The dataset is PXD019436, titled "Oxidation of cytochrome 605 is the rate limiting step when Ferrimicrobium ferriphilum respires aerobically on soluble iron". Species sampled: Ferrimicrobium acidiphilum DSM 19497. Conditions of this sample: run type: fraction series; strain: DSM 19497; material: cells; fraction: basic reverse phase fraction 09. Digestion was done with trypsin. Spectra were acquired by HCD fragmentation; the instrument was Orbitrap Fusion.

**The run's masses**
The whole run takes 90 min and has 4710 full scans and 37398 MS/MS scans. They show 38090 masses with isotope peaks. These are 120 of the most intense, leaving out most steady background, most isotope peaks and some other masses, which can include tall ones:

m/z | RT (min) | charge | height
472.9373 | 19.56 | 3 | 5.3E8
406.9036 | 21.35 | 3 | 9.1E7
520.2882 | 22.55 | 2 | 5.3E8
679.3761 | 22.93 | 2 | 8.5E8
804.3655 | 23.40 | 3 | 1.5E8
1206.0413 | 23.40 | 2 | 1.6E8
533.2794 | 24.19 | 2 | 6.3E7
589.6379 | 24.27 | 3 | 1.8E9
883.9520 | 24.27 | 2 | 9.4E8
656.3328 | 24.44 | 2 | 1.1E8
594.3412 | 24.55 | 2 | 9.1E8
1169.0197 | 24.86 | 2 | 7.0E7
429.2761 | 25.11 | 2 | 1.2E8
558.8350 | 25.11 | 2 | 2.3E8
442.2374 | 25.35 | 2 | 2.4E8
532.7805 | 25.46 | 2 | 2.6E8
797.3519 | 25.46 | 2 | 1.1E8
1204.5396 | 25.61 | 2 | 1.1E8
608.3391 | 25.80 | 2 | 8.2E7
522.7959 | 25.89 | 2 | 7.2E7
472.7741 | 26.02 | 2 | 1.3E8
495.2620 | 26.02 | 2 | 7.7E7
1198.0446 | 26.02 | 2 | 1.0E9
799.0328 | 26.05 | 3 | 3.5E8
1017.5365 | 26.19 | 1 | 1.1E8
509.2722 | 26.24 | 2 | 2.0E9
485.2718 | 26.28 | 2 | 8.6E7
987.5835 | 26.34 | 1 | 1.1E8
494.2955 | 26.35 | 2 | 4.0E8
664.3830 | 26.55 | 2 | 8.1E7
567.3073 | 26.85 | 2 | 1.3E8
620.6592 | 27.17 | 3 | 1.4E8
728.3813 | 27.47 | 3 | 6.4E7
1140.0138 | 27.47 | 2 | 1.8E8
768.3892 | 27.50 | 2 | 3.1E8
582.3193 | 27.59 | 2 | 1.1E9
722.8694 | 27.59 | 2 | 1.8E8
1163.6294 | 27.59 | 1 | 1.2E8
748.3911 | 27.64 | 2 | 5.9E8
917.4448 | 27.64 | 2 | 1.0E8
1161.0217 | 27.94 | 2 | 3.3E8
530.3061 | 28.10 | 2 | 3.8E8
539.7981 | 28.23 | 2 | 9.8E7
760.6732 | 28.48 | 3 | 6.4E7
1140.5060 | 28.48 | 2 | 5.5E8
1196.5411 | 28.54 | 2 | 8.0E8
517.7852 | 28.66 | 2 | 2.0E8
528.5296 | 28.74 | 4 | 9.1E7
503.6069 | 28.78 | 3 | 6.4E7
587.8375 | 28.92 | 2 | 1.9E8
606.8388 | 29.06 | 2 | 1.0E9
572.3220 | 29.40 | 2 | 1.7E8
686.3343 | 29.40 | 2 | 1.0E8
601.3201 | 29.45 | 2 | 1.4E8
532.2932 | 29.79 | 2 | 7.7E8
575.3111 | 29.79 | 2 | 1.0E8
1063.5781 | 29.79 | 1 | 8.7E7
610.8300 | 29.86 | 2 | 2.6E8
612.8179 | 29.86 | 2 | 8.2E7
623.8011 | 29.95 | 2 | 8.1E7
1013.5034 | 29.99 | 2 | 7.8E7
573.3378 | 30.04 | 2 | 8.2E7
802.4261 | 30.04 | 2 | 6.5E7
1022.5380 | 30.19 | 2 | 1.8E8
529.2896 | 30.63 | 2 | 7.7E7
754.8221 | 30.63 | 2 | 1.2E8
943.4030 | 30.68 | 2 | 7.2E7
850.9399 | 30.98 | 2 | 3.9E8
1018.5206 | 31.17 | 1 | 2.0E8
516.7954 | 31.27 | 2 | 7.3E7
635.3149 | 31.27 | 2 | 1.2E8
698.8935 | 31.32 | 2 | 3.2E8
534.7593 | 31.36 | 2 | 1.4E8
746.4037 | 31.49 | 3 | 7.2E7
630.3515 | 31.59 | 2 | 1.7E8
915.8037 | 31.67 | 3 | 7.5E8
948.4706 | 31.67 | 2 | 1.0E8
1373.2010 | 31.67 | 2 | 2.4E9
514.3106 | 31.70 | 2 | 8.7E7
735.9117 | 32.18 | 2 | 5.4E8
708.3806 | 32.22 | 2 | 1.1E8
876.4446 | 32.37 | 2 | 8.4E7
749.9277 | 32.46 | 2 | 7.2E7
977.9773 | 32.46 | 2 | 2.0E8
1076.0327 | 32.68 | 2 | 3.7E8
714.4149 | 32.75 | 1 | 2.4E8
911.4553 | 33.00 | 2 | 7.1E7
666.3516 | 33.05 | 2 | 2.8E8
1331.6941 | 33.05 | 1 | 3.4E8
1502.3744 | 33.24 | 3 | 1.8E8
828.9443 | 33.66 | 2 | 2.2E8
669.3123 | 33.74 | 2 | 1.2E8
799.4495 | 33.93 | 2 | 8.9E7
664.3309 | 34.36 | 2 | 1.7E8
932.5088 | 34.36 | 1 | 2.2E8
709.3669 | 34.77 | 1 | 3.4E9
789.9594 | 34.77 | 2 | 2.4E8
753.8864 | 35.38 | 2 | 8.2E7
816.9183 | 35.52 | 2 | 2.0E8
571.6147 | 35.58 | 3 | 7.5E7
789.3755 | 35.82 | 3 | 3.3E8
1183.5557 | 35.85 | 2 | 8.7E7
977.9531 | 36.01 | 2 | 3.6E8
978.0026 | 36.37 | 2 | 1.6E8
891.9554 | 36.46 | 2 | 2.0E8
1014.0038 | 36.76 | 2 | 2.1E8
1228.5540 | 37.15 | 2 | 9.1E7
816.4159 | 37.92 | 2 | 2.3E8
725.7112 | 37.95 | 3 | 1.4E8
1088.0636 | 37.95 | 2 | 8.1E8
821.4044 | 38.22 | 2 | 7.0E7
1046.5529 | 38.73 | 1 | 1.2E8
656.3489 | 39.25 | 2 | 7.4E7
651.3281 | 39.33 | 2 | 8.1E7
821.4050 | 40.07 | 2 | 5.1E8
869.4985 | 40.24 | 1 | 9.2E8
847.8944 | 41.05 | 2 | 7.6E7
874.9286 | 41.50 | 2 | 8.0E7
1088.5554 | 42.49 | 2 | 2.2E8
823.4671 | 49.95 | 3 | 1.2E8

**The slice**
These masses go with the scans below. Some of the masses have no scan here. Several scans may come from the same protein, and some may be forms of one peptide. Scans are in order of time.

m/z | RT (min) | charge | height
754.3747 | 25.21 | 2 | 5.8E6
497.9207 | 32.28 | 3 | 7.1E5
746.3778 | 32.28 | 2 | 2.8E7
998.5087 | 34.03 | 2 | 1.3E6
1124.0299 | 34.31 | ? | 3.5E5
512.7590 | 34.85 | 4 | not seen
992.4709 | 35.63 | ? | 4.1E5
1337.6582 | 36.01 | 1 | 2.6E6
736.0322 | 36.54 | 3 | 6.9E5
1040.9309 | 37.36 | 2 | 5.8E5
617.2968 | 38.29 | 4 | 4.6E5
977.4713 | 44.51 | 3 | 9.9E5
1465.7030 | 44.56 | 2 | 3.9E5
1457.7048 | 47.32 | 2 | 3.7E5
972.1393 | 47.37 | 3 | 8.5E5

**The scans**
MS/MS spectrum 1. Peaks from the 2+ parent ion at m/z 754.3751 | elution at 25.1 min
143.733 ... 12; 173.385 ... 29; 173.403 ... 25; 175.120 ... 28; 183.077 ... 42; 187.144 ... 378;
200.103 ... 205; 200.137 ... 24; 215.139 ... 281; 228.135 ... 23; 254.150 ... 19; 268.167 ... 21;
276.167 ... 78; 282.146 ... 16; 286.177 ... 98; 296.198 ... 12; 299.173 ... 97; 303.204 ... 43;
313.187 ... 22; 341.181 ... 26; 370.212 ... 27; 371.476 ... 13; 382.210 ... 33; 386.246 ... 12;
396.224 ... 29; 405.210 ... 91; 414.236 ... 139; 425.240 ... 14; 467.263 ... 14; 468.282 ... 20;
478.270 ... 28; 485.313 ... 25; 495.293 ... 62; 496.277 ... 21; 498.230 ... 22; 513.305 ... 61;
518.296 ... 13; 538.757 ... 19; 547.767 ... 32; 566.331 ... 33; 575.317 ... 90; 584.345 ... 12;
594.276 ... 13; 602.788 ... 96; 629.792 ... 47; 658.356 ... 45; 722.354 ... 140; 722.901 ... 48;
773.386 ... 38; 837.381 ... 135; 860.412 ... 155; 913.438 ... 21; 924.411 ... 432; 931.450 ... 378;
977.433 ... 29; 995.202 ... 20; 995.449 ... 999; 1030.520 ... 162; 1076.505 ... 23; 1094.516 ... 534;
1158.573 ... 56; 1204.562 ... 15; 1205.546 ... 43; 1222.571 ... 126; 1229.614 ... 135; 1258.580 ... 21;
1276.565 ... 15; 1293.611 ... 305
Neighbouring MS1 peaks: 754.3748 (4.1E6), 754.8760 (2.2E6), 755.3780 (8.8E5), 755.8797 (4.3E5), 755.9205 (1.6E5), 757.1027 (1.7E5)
Fragment annotation: 175.120 y1 +R | 276.167 y2 +T | 405.210 y3 +E | 518.296 y4 +I | 575.317 y5 +G | 722.354 y6 +M(ox) | 837.381 y7 +D | 924.411 y8 +S | 995.449 y9 +A | 498.230 y9++ | 1094.516 y10 +V | 547.767 y10++ | 1222.571 y11 +Q | 1293.611 y12 +A | 215.139 b2 +TI | 286.177 b3 +A | 414.236 b4 +Q | 513.305 b5 +V | 584.345 b6 +A | 658.356 y6-CH4SO | 773.386 y7-CH4SO | 860.412 y8-CH4SO | 931.450 y9-CH4SO | 977.433 y9-H2O | 1030.520 y10-CH4SO | 1076.505 y10-H2O | 538.757 y10-H2O++ | 1158.573 y11-CH4SO | 1204.562 y11-H2O | 1205.546 y11-NH3 | 602.788 y11-H2O++ | 1229.614 y12-CH4SO | 268.167 b3-H2O | 396.224 b4-H2O | 495.293 b5-H2O | 496.277 b5-NH3 | 566.331 b6-H2O | 187.144 a2 | 485.313 a5 | 200.103 int AQ | 228.135 int QV | 299.173 int AQV | 313.187 int IAQ | 370.212 int AQVA
Candidate sequences:
#1 TIAQVASDM(ox)GIETR, firm

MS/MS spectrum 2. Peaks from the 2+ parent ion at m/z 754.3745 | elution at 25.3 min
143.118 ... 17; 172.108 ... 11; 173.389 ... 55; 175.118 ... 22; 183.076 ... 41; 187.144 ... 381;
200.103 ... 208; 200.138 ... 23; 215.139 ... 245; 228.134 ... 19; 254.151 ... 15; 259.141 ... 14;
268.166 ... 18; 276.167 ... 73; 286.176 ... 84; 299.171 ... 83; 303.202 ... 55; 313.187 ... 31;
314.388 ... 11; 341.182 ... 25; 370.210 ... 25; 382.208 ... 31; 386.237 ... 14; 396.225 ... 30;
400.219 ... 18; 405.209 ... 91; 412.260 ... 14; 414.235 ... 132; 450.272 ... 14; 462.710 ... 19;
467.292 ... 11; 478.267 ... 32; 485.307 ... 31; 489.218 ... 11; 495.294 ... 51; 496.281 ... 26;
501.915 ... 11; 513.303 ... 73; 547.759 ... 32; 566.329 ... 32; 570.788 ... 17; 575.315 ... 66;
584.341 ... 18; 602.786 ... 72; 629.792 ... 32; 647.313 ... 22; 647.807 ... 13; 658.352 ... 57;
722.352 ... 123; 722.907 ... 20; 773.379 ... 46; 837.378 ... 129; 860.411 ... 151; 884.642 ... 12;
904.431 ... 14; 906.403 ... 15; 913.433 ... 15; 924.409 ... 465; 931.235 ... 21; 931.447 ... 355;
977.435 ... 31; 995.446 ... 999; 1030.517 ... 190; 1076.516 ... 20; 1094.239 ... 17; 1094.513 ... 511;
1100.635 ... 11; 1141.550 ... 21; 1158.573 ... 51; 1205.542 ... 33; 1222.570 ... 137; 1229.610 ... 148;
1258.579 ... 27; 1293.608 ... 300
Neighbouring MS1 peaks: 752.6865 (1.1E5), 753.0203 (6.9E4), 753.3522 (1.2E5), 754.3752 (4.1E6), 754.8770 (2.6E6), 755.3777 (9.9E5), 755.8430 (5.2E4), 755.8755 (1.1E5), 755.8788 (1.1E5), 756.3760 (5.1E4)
Same precursor as scan 1 and at about the same time. The peaks in common include that scan's y6, y7, y8, y9, y10, y10++, y11 and y12.
Fragment annotation: 175.118 y1 +R | 276.167 y2 +T | 405.209 y3 +E | 575.315 y5 +GI | 722.352 y6 +M(ox) | 837.378 y7 +D | 924.409 y8 +S | 462.710 y8++ | 995.446 y9 +A | 1094.513 y10 +V | 547.759 y10++ | 1222.570 y11 +Q | 1293.608 y12 +A | 647.313 y12++ | 215.139 b2 +TI | 286.176 b3 +A | 414.235 b4 +Q | 513.303 b5 +V | 584.341 b6 +A | 259.141 y2-NH3 | 658.352 y6-CH4SO | 773.379 y7-CH4SO | 860.411 y8-CH4SO | 906.403 y8-H2O | 931.447 y9-CH4SO | 977.435 y9-H2O | 489.218 y9-H2O++ | 1030.517 y10-CH4SO | 1158.573 y11-CH4SO | 1205.542 y11-NH3 | 602.786 y11-H2O++ | 1229.610 y12-CH4SO | 268.166 b3-H2O | 396.225 b4-H2O | 495.294 b5-H2O | 496.281 b5-NH3 | 566.329 b6-H2O | 187.144 a2 | 386.237 a4 | 485.307 a5 | 172.108 int AQ-CO | 200.103 int AQ | 200.138 int QV-CO | 228.134 int QV | 299.171 int AQV | 313.187 int IAQ | 370.210 int AQVA
Candidate sequences:
#1 TIAQVASDM(ox)GIETR, firm

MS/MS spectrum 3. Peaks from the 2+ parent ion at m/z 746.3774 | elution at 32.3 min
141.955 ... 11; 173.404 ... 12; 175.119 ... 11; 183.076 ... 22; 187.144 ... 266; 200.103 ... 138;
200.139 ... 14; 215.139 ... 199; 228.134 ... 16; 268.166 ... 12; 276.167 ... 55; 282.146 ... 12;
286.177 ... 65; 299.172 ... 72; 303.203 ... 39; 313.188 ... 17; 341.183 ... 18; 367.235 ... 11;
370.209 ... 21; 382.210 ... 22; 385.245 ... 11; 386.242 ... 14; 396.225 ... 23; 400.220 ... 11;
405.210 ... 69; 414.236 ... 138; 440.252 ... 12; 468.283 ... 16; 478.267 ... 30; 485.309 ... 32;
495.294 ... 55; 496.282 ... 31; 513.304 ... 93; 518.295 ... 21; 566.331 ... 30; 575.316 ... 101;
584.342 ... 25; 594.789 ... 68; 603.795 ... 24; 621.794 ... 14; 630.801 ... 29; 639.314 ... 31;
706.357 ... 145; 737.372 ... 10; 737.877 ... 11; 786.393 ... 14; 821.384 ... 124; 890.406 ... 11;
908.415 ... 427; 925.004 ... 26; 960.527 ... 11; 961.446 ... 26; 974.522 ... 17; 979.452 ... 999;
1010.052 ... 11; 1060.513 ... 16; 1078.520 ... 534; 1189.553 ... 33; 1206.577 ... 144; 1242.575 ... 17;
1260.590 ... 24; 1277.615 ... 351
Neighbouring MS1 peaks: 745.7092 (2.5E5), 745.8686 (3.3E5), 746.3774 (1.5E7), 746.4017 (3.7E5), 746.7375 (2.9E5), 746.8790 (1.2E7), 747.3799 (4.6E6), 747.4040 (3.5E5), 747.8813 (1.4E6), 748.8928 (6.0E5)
Compared with scan 2, the neutral mass is about 15.99 Da lighter. Shared peaks include scan 2's b3, b4, b5, b6, y1, y2, y3 and y5. Moved by the same mass: that scan's y6 to 706.357, y7 to 821.384, y8 to 908.415, y9 to 979.452, y10 to 1078.520.
Fragment annotation: 175.119 y1 +R | 276.167 y2 +T | 405.210 y3 +E | 518.295 y4 +I | 575.316 y5 +G | 706.357 y6 +M | 821.384 y7 +D | 908.415 y8 +S | 979.452 y9 +A | 1078.520 y10 +V | 1206.577 y11 +Q | 603.795 y11++ | 1277.615 y12 +A | 639.314 y12++ | 215.139 b2 +TI | 286.177 b3 +A | 414.236 b4 +Q | 513.304 b5 +V | 584.342 b6 +A | 786.393 b8 +SD | 890.406 y8-H2O | 961.446 y9-H2O | 1060.513 y10-H2O | 1189.553 y11-NH3 | 594.789 y11-H2O++ | 1260.590 y12-NH3 | 630.801 y12-NH3++ | 268.166 b3-H2O | 396.225 b4-H2O | 495.294 b5-H2O | 496.282 b5-NH3 | 566.331 b6-H2O | 187.144 a2 | 386.242 a4 | 485.309 a5 | 737.372 p-H2O++ | 200.103 int AQ | 200.139 int QV-CO | 228.134 int QV | 299.172 int AQV | 313.188 int IAQ | 370.209 int AQVA | 737.877 p-H2O++ iso1
Candidate sequences:
#1 TIAQVASDMGIETR, firm

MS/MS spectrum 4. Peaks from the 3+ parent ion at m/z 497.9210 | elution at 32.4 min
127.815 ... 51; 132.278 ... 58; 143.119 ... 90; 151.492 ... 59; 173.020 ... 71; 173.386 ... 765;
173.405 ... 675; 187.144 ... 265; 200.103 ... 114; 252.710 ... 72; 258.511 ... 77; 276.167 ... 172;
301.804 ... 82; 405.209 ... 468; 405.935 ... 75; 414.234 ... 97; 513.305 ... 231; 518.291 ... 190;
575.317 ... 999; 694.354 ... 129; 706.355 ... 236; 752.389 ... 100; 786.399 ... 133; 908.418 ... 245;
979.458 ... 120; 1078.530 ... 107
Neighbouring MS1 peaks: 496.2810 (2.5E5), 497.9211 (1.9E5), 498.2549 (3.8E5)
Same neutral mass as scan 3, in a different charge state and at about the same time. Recurring here: that scan's y2, y3, y4, y5, y6, y8, y9 and y10.
Fragment annotation: 276.167 y2 +TR | 405.209 y3 +E | 518.291 y4 +I | 575.317 y5 +G | 706.355 y6 +M | 908.418 y8 +SD | 979.458 y9 +A | 1078.530 y10 +V | 414.234 b4 | 513.305 b5 +V | 786.399 b8 +ASD | 187.144 a2 | 200.103 int AQ
Candidate sequences:
#1 TIAQVASDMGIETR, firm

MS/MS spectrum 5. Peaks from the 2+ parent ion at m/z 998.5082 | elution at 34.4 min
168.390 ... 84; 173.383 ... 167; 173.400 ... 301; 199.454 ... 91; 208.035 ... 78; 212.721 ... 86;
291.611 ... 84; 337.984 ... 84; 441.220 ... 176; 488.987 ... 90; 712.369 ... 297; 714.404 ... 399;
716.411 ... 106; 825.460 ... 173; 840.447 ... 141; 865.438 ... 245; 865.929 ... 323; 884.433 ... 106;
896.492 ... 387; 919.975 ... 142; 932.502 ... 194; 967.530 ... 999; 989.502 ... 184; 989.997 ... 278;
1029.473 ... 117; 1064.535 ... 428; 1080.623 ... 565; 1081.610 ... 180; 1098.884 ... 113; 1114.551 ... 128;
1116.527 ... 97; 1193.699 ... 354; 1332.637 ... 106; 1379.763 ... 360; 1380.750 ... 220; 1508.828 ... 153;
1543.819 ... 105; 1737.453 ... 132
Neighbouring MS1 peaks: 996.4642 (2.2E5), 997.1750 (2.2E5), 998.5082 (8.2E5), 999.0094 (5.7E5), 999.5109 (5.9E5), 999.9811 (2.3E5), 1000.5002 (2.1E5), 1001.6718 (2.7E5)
Fragment annotation: 441.220 y3 +HER | 712.369 y6 +TAV | 825.460 y7 +I | 896.492 y8 +A | 967.530 y9 +A | 1080.623 y10 +I | 1193.699 y11 +L | 1379.763 y13 +GE | 1508.828 y14 +Q(deam) | 840.447 y16++ +GN | 1029.473 b11 | 989.502 p-H2O++ | 989.997 p-NH3++
Candidate sequences:
#1 ASASGNQ(deam)GELIAAITAVHER, good
#2 ASASGN(deam)QGELIAAITAVHER, speculative

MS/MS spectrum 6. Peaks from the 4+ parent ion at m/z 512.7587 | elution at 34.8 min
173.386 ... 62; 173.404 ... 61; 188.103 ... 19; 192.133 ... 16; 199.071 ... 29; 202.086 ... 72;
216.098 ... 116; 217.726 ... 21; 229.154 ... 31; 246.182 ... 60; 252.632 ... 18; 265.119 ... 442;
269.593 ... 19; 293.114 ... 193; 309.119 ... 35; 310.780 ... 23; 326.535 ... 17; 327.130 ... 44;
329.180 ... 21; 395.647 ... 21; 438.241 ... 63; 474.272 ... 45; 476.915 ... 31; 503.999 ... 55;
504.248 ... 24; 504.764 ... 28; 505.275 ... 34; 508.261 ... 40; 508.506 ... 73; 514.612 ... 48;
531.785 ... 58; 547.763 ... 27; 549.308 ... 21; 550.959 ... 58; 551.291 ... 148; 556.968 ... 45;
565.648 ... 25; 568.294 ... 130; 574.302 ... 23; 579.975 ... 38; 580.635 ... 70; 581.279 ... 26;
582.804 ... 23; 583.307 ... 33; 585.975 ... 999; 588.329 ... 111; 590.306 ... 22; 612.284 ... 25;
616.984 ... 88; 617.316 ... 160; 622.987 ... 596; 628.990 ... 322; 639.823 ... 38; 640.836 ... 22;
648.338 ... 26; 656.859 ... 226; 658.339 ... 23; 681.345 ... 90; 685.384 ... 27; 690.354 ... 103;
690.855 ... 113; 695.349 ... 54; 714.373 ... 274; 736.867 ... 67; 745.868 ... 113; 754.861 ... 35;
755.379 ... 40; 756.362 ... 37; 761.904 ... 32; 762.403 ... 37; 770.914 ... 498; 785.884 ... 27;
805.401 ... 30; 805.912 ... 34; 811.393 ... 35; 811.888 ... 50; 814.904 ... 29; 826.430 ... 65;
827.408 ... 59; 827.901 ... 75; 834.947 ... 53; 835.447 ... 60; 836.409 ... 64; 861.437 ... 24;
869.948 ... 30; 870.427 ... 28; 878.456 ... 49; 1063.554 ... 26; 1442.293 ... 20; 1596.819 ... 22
Fragment annotation: 246.182 y2 +VK | 549.308 y5 +ATM | 474.272 y8++ +REI | 531.785 y9++ +D | 588.329 y10++ +L | 656.859 y11++ +H | 438.241 y11+++ | 714.373 y12++ +D | 770.914 y13++ +L | 834.947 y14++ +Q | 556.968 y14+++ | 878.456 y15++ +S | 585.975 y15+++ | 628.990 y16+++ +E | 293.114 b2 +YE | 785.884 b13++ | 836.409 b14++ +T | 229.154 y2-NH3 | 761.904 y13-H2O++ | 762.403 y13-NH3++ | 826.430 y14-NH3++ | 869.948 y15-NH3++ | 827.408 b14-H2O++ | 265.119 a2 | 508.261 p-H2O++++ | 508.506 p-NH3++++ | 188.103 int SQ-CO | 216.098 int SQ | 835.447 y14++ iso1
Candidate sequences:
#1 YESQLDHLDREIATMVK, firm

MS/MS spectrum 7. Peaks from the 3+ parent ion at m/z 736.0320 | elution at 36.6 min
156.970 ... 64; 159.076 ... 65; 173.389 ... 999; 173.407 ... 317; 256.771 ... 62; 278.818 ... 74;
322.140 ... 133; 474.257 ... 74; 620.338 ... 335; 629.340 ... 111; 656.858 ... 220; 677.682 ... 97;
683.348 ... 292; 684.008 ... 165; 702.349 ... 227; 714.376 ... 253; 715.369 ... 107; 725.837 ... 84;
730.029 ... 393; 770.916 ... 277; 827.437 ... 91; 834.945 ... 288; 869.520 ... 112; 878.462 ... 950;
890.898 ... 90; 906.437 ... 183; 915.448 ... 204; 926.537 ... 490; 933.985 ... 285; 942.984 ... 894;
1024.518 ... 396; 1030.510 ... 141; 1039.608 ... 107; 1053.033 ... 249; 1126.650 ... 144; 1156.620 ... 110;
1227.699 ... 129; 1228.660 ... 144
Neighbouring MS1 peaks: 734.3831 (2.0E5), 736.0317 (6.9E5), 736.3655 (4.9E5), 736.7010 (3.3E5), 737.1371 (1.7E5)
Compared with scan 6, this peptide measures about 158.07 Da heavier. The peaks in common include that scan's y11++, y12++, y13++, y14++ and y15++. Moved by the same mass, divided by the ion's charge: that scan's b14++ to 915.448 (b16++ here).
Fragment annotation: 656.858 y11++ | 714.376 y12++ +D | 770.916 y13++ +L | 834.945 y14++ +Q | 878.462 y15++ +S | 942.984 y16++ +E | 1024.518 y17++ +Y | 683.348 y17+++ | 1053.033 y18++ +G | 159.076 b2 +TG | 322.140 b3 +Y | 915.448 b16++ | 1030.510 b18++ +MV | 933.985 y16-H2O++ | 906.437 b16-H2O++ | 730.029 p-H2O+++
Candidate sequences:
#1 TGYESQLDHLDREIATMVK, firm

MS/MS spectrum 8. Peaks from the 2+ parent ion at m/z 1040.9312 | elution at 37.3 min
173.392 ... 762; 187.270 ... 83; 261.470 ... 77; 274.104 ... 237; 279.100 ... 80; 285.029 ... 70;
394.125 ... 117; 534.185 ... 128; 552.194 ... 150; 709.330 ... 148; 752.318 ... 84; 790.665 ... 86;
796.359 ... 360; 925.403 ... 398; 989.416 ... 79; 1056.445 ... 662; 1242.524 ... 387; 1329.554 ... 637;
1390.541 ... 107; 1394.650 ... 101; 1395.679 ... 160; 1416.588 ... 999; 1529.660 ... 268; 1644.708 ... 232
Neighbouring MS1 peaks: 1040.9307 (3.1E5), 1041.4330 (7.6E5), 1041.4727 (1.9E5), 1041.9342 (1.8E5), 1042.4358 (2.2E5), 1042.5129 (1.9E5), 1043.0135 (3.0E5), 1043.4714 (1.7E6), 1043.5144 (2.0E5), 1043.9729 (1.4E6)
Fragment annotation: 709.330 y6 | 796.359 y7 +S | 925.403 y8 +E | 1056.445 y9 +M | 1242.524 y10 +W | 1329.554 y11 +S | 1416.588 y12 +S | 1529.660 y13 +L | 1644.708 y14 +D | 274.104 b3 +SAD | 552.194 b5 +YD | 752.318 b7 +LS | 534.185 b5-H2O | 279.100 int DY | 394.125 int DYD
Candidate sequences:
#1 SADYDLSSWMESGGYQRE, firm

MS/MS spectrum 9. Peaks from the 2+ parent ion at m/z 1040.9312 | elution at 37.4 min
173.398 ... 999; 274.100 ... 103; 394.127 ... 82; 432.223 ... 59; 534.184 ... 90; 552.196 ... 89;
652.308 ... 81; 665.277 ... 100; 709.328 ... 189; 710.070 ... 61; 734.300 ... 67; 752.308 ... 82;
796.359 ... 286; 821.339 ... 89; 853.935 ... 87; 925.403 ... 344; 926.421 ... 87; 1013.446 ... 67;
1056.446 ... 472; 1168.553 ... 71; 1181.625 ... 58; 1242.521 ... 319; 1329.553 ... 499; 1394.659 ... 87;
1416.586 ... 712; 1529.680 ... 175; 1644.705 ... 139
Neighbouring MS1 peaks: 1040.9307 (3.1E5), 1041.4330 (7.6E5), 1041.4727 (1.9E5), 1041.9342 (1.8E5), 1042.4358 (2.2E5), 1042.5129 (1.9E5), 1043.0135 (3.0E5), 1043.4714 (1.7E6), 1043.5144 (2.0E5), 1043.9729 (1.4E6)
The same precursor as scan 8 and at about the same time. Shared peaks include scan 8's y7, y8, y9, y10, y11, y12, y13 and y14.
Fragment annotation: 432.223 y3 +QRE | 652.308 y5 +GY | 709.328 y6 +G | 796.359 y7 +S | 925.403 y8 +E | 1056.446 y9 +M | 1242.521 y10 +W | 1329.553 y11 +S | 1416.586 y12 +S | 1529.680 y13 +L | 1644.705 y14 +D | 274.100 b3 +SAD | 552.196 b5 +YD | 665.277 b6 +L | 752.308 b7 +S | 534.184 b5-H2O | 734.300 b7-H2O | 821.339 b8-H2O | 394.127 int DYD
Candidate sequences:
#1 SADYDLSSWMESGGYQRE, firm

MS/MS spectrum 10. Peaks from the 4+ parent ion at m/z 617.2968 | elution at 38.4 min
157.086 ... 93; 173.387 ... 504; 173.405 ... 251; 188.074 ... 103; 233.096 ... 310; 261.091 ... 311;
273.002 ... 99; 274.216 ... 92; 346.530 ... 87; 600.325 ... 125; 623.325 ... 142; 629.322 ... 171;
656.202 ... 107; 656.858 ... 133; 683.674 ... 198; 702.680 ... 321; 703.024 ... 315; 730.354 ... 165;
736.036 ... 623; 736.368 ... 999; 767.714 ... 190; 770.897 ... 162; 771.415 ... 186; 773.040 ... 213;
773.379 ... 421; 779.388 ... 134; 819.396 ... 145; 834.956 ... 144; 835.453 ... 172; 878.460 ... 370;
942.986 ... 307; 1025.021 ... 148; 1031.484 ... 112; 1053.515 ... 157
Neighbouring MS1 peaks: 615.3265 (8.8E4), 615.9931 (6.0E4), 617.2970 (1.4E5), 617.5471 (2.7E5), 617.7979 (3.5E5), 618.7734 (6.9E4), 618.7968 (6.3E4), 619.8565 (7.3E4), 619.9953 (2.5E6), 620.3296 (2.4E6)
Relative to scan 7, the neutral mass is about 260.08 Da heavier. Shared peaks include that scan's y11++, y15++ and y16++.
Fragment annotation: 656.858 y11++ | 878.460 y15++ | 942.986 y16++ +E | 736.036 y19+++ +TGY | 261.091 b2 +ME | 233.096 a2 | 736.368 y19+++ iso1
Candidate sequences:
#1 METGYESQLDHLDREIATMVK, good

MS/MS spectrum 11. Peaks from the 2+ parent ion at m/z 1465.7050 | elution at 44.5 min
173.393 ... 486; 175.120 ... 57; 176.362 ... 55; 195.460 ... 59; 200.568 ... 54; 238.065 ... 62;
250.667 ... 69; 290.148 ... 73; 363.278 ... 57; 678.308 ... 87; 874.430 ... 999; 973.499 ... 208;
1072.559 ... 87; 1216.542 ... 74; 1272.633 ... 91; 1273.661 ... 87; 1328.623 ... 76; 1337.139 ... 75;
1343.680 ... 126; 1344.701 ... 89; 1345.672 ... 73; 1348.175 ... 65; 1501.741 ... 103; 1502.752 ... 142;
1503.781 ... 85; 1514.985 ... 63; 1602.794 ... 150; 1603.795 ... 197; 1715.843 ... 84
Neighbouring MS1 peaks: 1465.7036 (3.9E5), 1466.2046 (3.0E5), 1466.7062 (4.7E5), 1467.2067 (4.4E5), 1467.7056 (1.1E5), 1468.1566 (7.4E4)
Fragment annotation: 175.120 y1 +R | 290.148 y2 +D | 678.308 y6 | 874.430 y8 +PV | 973.499 y9 +V | 1072.559 y10 +V | 1272.633 y12 +AE | 1343.680 y13 +A | 1501.741 y15 +GT | 1602.794 y16 +T | 1328.623 b11 | 1502.752 y15 iso1 | 1603.795 y16 iso1
Candidate sequences:
#1 TDLYLADEM(ox)FITGTAAEVVPVSSVDDR, good

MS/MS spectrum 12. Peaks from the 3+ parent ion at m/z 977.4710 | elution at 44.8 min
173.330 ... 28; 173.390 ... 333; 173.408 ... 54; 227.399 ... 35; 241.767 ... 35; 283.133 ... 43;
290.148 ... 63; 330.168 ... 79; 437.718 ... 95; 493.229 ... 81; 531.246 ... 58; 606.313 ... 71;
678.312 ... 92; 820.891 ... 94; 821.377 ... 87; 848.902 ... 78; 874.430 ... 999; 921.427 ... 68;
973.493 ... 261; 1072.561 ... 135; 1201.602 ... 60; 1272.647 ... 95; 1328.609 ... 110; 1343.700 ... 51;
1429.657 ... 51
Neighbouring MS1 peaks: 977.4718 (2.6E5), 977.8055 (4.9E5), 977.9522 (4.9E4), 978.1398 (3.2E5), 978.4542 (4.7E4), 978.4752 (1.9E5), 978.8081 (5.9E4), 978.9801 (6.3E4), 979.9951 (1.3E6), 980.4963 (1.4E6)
The same neutral mass as scan 11, in a different charge state and at about the same time. Shared peaks include scan 11's b11, y2, y6, y8, y9, y10, y12 and y13.
Fragment annotation: 290.148 y2 +DR | 678.312 y6 | 874.430 y8 +PV | 437.718 y8++ | 973.493 y9 +V | 1072.561 y10 +V | 1201.602 y11 +E | 1272.647 y12 +A | 1343.700 y13 +A | 330.168 b3 +TDL | 493.229 b4 +Y | 606.313 b5 +L | 921.427 b8 +ADE | 1328.609 b11 +M(ox)FI | 1429.657 b12 +T
Candidate sequences:
#1 TDLYLADEM(ox)FITGTAAEVVPVSSVDDR, firm

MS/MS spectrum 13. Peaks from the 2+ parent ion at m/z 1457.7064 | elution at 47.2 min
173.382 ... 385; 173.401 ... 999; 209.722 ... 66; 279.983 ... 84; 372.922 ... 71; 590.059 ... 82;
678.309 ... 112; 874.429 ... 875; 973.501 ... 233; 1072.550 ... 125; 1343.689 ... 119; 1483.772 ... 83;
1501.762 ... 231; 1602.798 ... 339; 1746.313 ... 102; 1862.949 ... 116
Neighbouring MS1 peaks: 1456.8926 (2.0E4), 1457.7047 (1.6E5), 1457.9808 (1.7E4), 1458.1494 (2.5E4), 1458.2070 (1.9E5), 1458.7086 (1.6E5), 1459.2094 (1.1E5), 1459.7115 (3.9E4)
Relative to scan 12, this peptide measures about 15.99 Da lighter. Shared peaks include that scan's y6, y8, y9, y10 and y13.
Fragment annotation: 678.309 y6 | 874.429 y8 +PV | 973.501 y9 +V | 1072.550 y10 +V | 1343.689 y13 +AAE | 1501.762 y15 +GT | 1602.798 y16 +T | 1862.949 y18 +FI
Candidate sequences:
#1 TDLYLADEMFITGTAAEVVPVSSVDDR, good

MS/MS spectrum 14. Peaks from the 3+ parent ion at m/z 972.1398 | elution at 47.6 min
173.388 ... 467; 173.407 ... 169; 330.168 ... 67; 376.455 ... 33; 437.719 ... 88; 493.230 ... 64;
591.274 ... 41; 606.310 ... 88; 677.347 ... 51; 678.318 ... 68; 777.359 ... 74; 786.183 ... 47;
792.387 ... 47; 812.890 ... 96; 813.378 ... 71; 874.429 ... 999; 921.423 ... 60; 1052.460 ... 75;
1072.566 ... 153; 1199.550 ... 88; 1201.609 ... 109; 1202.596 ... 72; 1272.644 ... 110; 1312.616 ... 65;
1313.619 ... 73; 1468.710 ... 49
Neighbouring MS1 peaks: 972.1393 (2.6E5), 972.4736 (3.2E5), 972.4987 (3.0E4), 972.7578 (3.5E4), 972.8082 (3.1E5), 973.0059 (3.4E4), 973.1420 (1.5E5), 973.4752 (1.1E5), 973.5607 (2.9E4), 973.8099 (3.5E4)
The same neutral mass as scan 13, at another charge and at about the same time. The peaks in common include scan 13's y6, y8 and y10.
Fragment annotation: 591.274 y5 | 678.318 y6 +S | 874.429 y8 +PV | 437.719 y8++ | 1072.566 y10 +VV | 1201.609 y11 +E | 1272.644 y12 +A | 330.168 b3 +TDL | 493.230 b4 +Y | 606.310 b5 +L | 677.347 b6 +A | 792.387 b7 +D | 921.423 b8 +E | 1052.460 b9 +M | 1199.550 b10 +F | 1312.616 b11 +I | 1202.596 y23-H2O++ | 1313.619 b11 iso1
Candidate sequences:
#1 TDLYLADEMFITGTAAEVVPVSSVDDR, firm

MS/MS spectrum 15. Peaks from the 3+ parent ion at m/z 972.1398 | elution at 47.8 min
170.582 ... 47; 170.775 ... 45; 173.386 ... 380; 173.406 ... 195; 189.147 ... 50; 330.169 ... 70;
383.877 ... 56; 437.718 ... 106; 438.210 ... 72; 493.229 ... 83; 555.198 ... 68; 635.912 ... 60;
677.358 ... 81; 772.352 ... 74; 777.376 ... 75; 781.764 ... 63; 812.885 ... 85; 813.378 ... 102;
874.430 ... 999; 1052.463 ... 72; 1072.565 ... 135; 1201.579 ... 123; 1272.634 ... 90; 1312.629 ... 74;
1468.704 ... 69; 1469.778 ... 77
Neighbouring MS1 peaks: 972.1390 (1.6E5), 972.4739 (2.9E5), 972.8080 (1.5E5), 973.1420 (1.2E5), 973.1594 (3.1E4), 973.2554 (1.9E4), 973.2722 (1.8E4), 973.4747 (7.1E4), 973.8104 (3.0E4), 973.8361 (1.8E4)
Same precursor as scan 14 and at about the same time. The peaks in common include that scan's b4, b6, b9, b11, y8, y8++, y10 and y12.
Fragment annotation: 777.376 y7 | 874.430 y8 +P | 437.718 y8++ | 1072.565 y10 +VV | 1272.634 y12 +AE | 330.169 b3 +TDL | 493.229 b4 +Y | 677.358 b6 +LA | 1052.463 b9 +DEM | 1312.629 b11 +FI
Candidate sequences:
#1 TDLYLADEMFITGTAAEVVPVSSVDDR, good

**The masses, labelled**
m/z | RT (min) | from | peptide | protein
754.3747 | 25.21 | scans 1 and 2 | TIAQVASDM(ox)GIETR | ilvE2
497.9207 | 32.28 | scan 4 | TIAQVASDMGIETR | ilvE2
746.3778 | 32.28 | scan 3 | TIAQVASDMGIETR | ilvE2
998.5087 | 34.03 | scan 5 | ASASGNQ(deam)GELIAAITAVHER (site uncertain) | Uncharacterized protein (A0A0D8FVP2)
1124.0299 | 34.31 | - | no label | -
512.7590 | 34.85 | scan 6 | YESQLDHLDREIATMVK | Uncharacterized protein (A0A0D8FVP2)
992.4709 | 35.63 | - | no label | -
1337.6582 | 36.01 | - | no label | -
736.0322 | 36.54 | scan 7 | TGYESQLDHLDREIATMVK | Uncharacterized protein (A0A0D8FVP2)
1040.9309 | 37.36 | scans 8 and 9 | SADYDLSSWMESGGYQRE | Uncharacterized protein (A0A0D8FVP2)
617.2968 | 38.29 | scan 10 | METGYESQLDHLDREIATMVK | Uncharacterized protein (A0A0D8FVP2)
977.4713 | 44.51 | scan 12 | TDLYLADEM(ox)FITGTAAEVVPVSSVDDR | ilvE2
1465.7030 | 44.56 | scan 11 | TDLYLADEM(ox)FITGTAAEVVPVSSVDDR | ilvE2
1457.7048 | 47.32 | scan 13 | TDLYLADEMFITGTAAEVVPVSSVDDR | ilvE2
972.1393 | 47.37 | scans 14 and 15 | TDLYLADEMFITGTAAEVVPVSSVDDR | ilvE2

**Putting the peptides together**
- Scans 1, 2, 3, 4, 11, 12, 13, 14 and 15: 2 peptides of Branched-chain-amino-acid aminotransferase (ilvE2, A0A0D8FYL4). These scans cover residues 224-237 and 244-270 of its 308 residues.
- Scans 5, 6, 7, 8, 9 and 10: 5 peptides of Uncharacterized protein (FEAC_07740, A0A0D8FVP2). These scans cover residues 7-27, 42-61 and 75-92 of its 264 residues.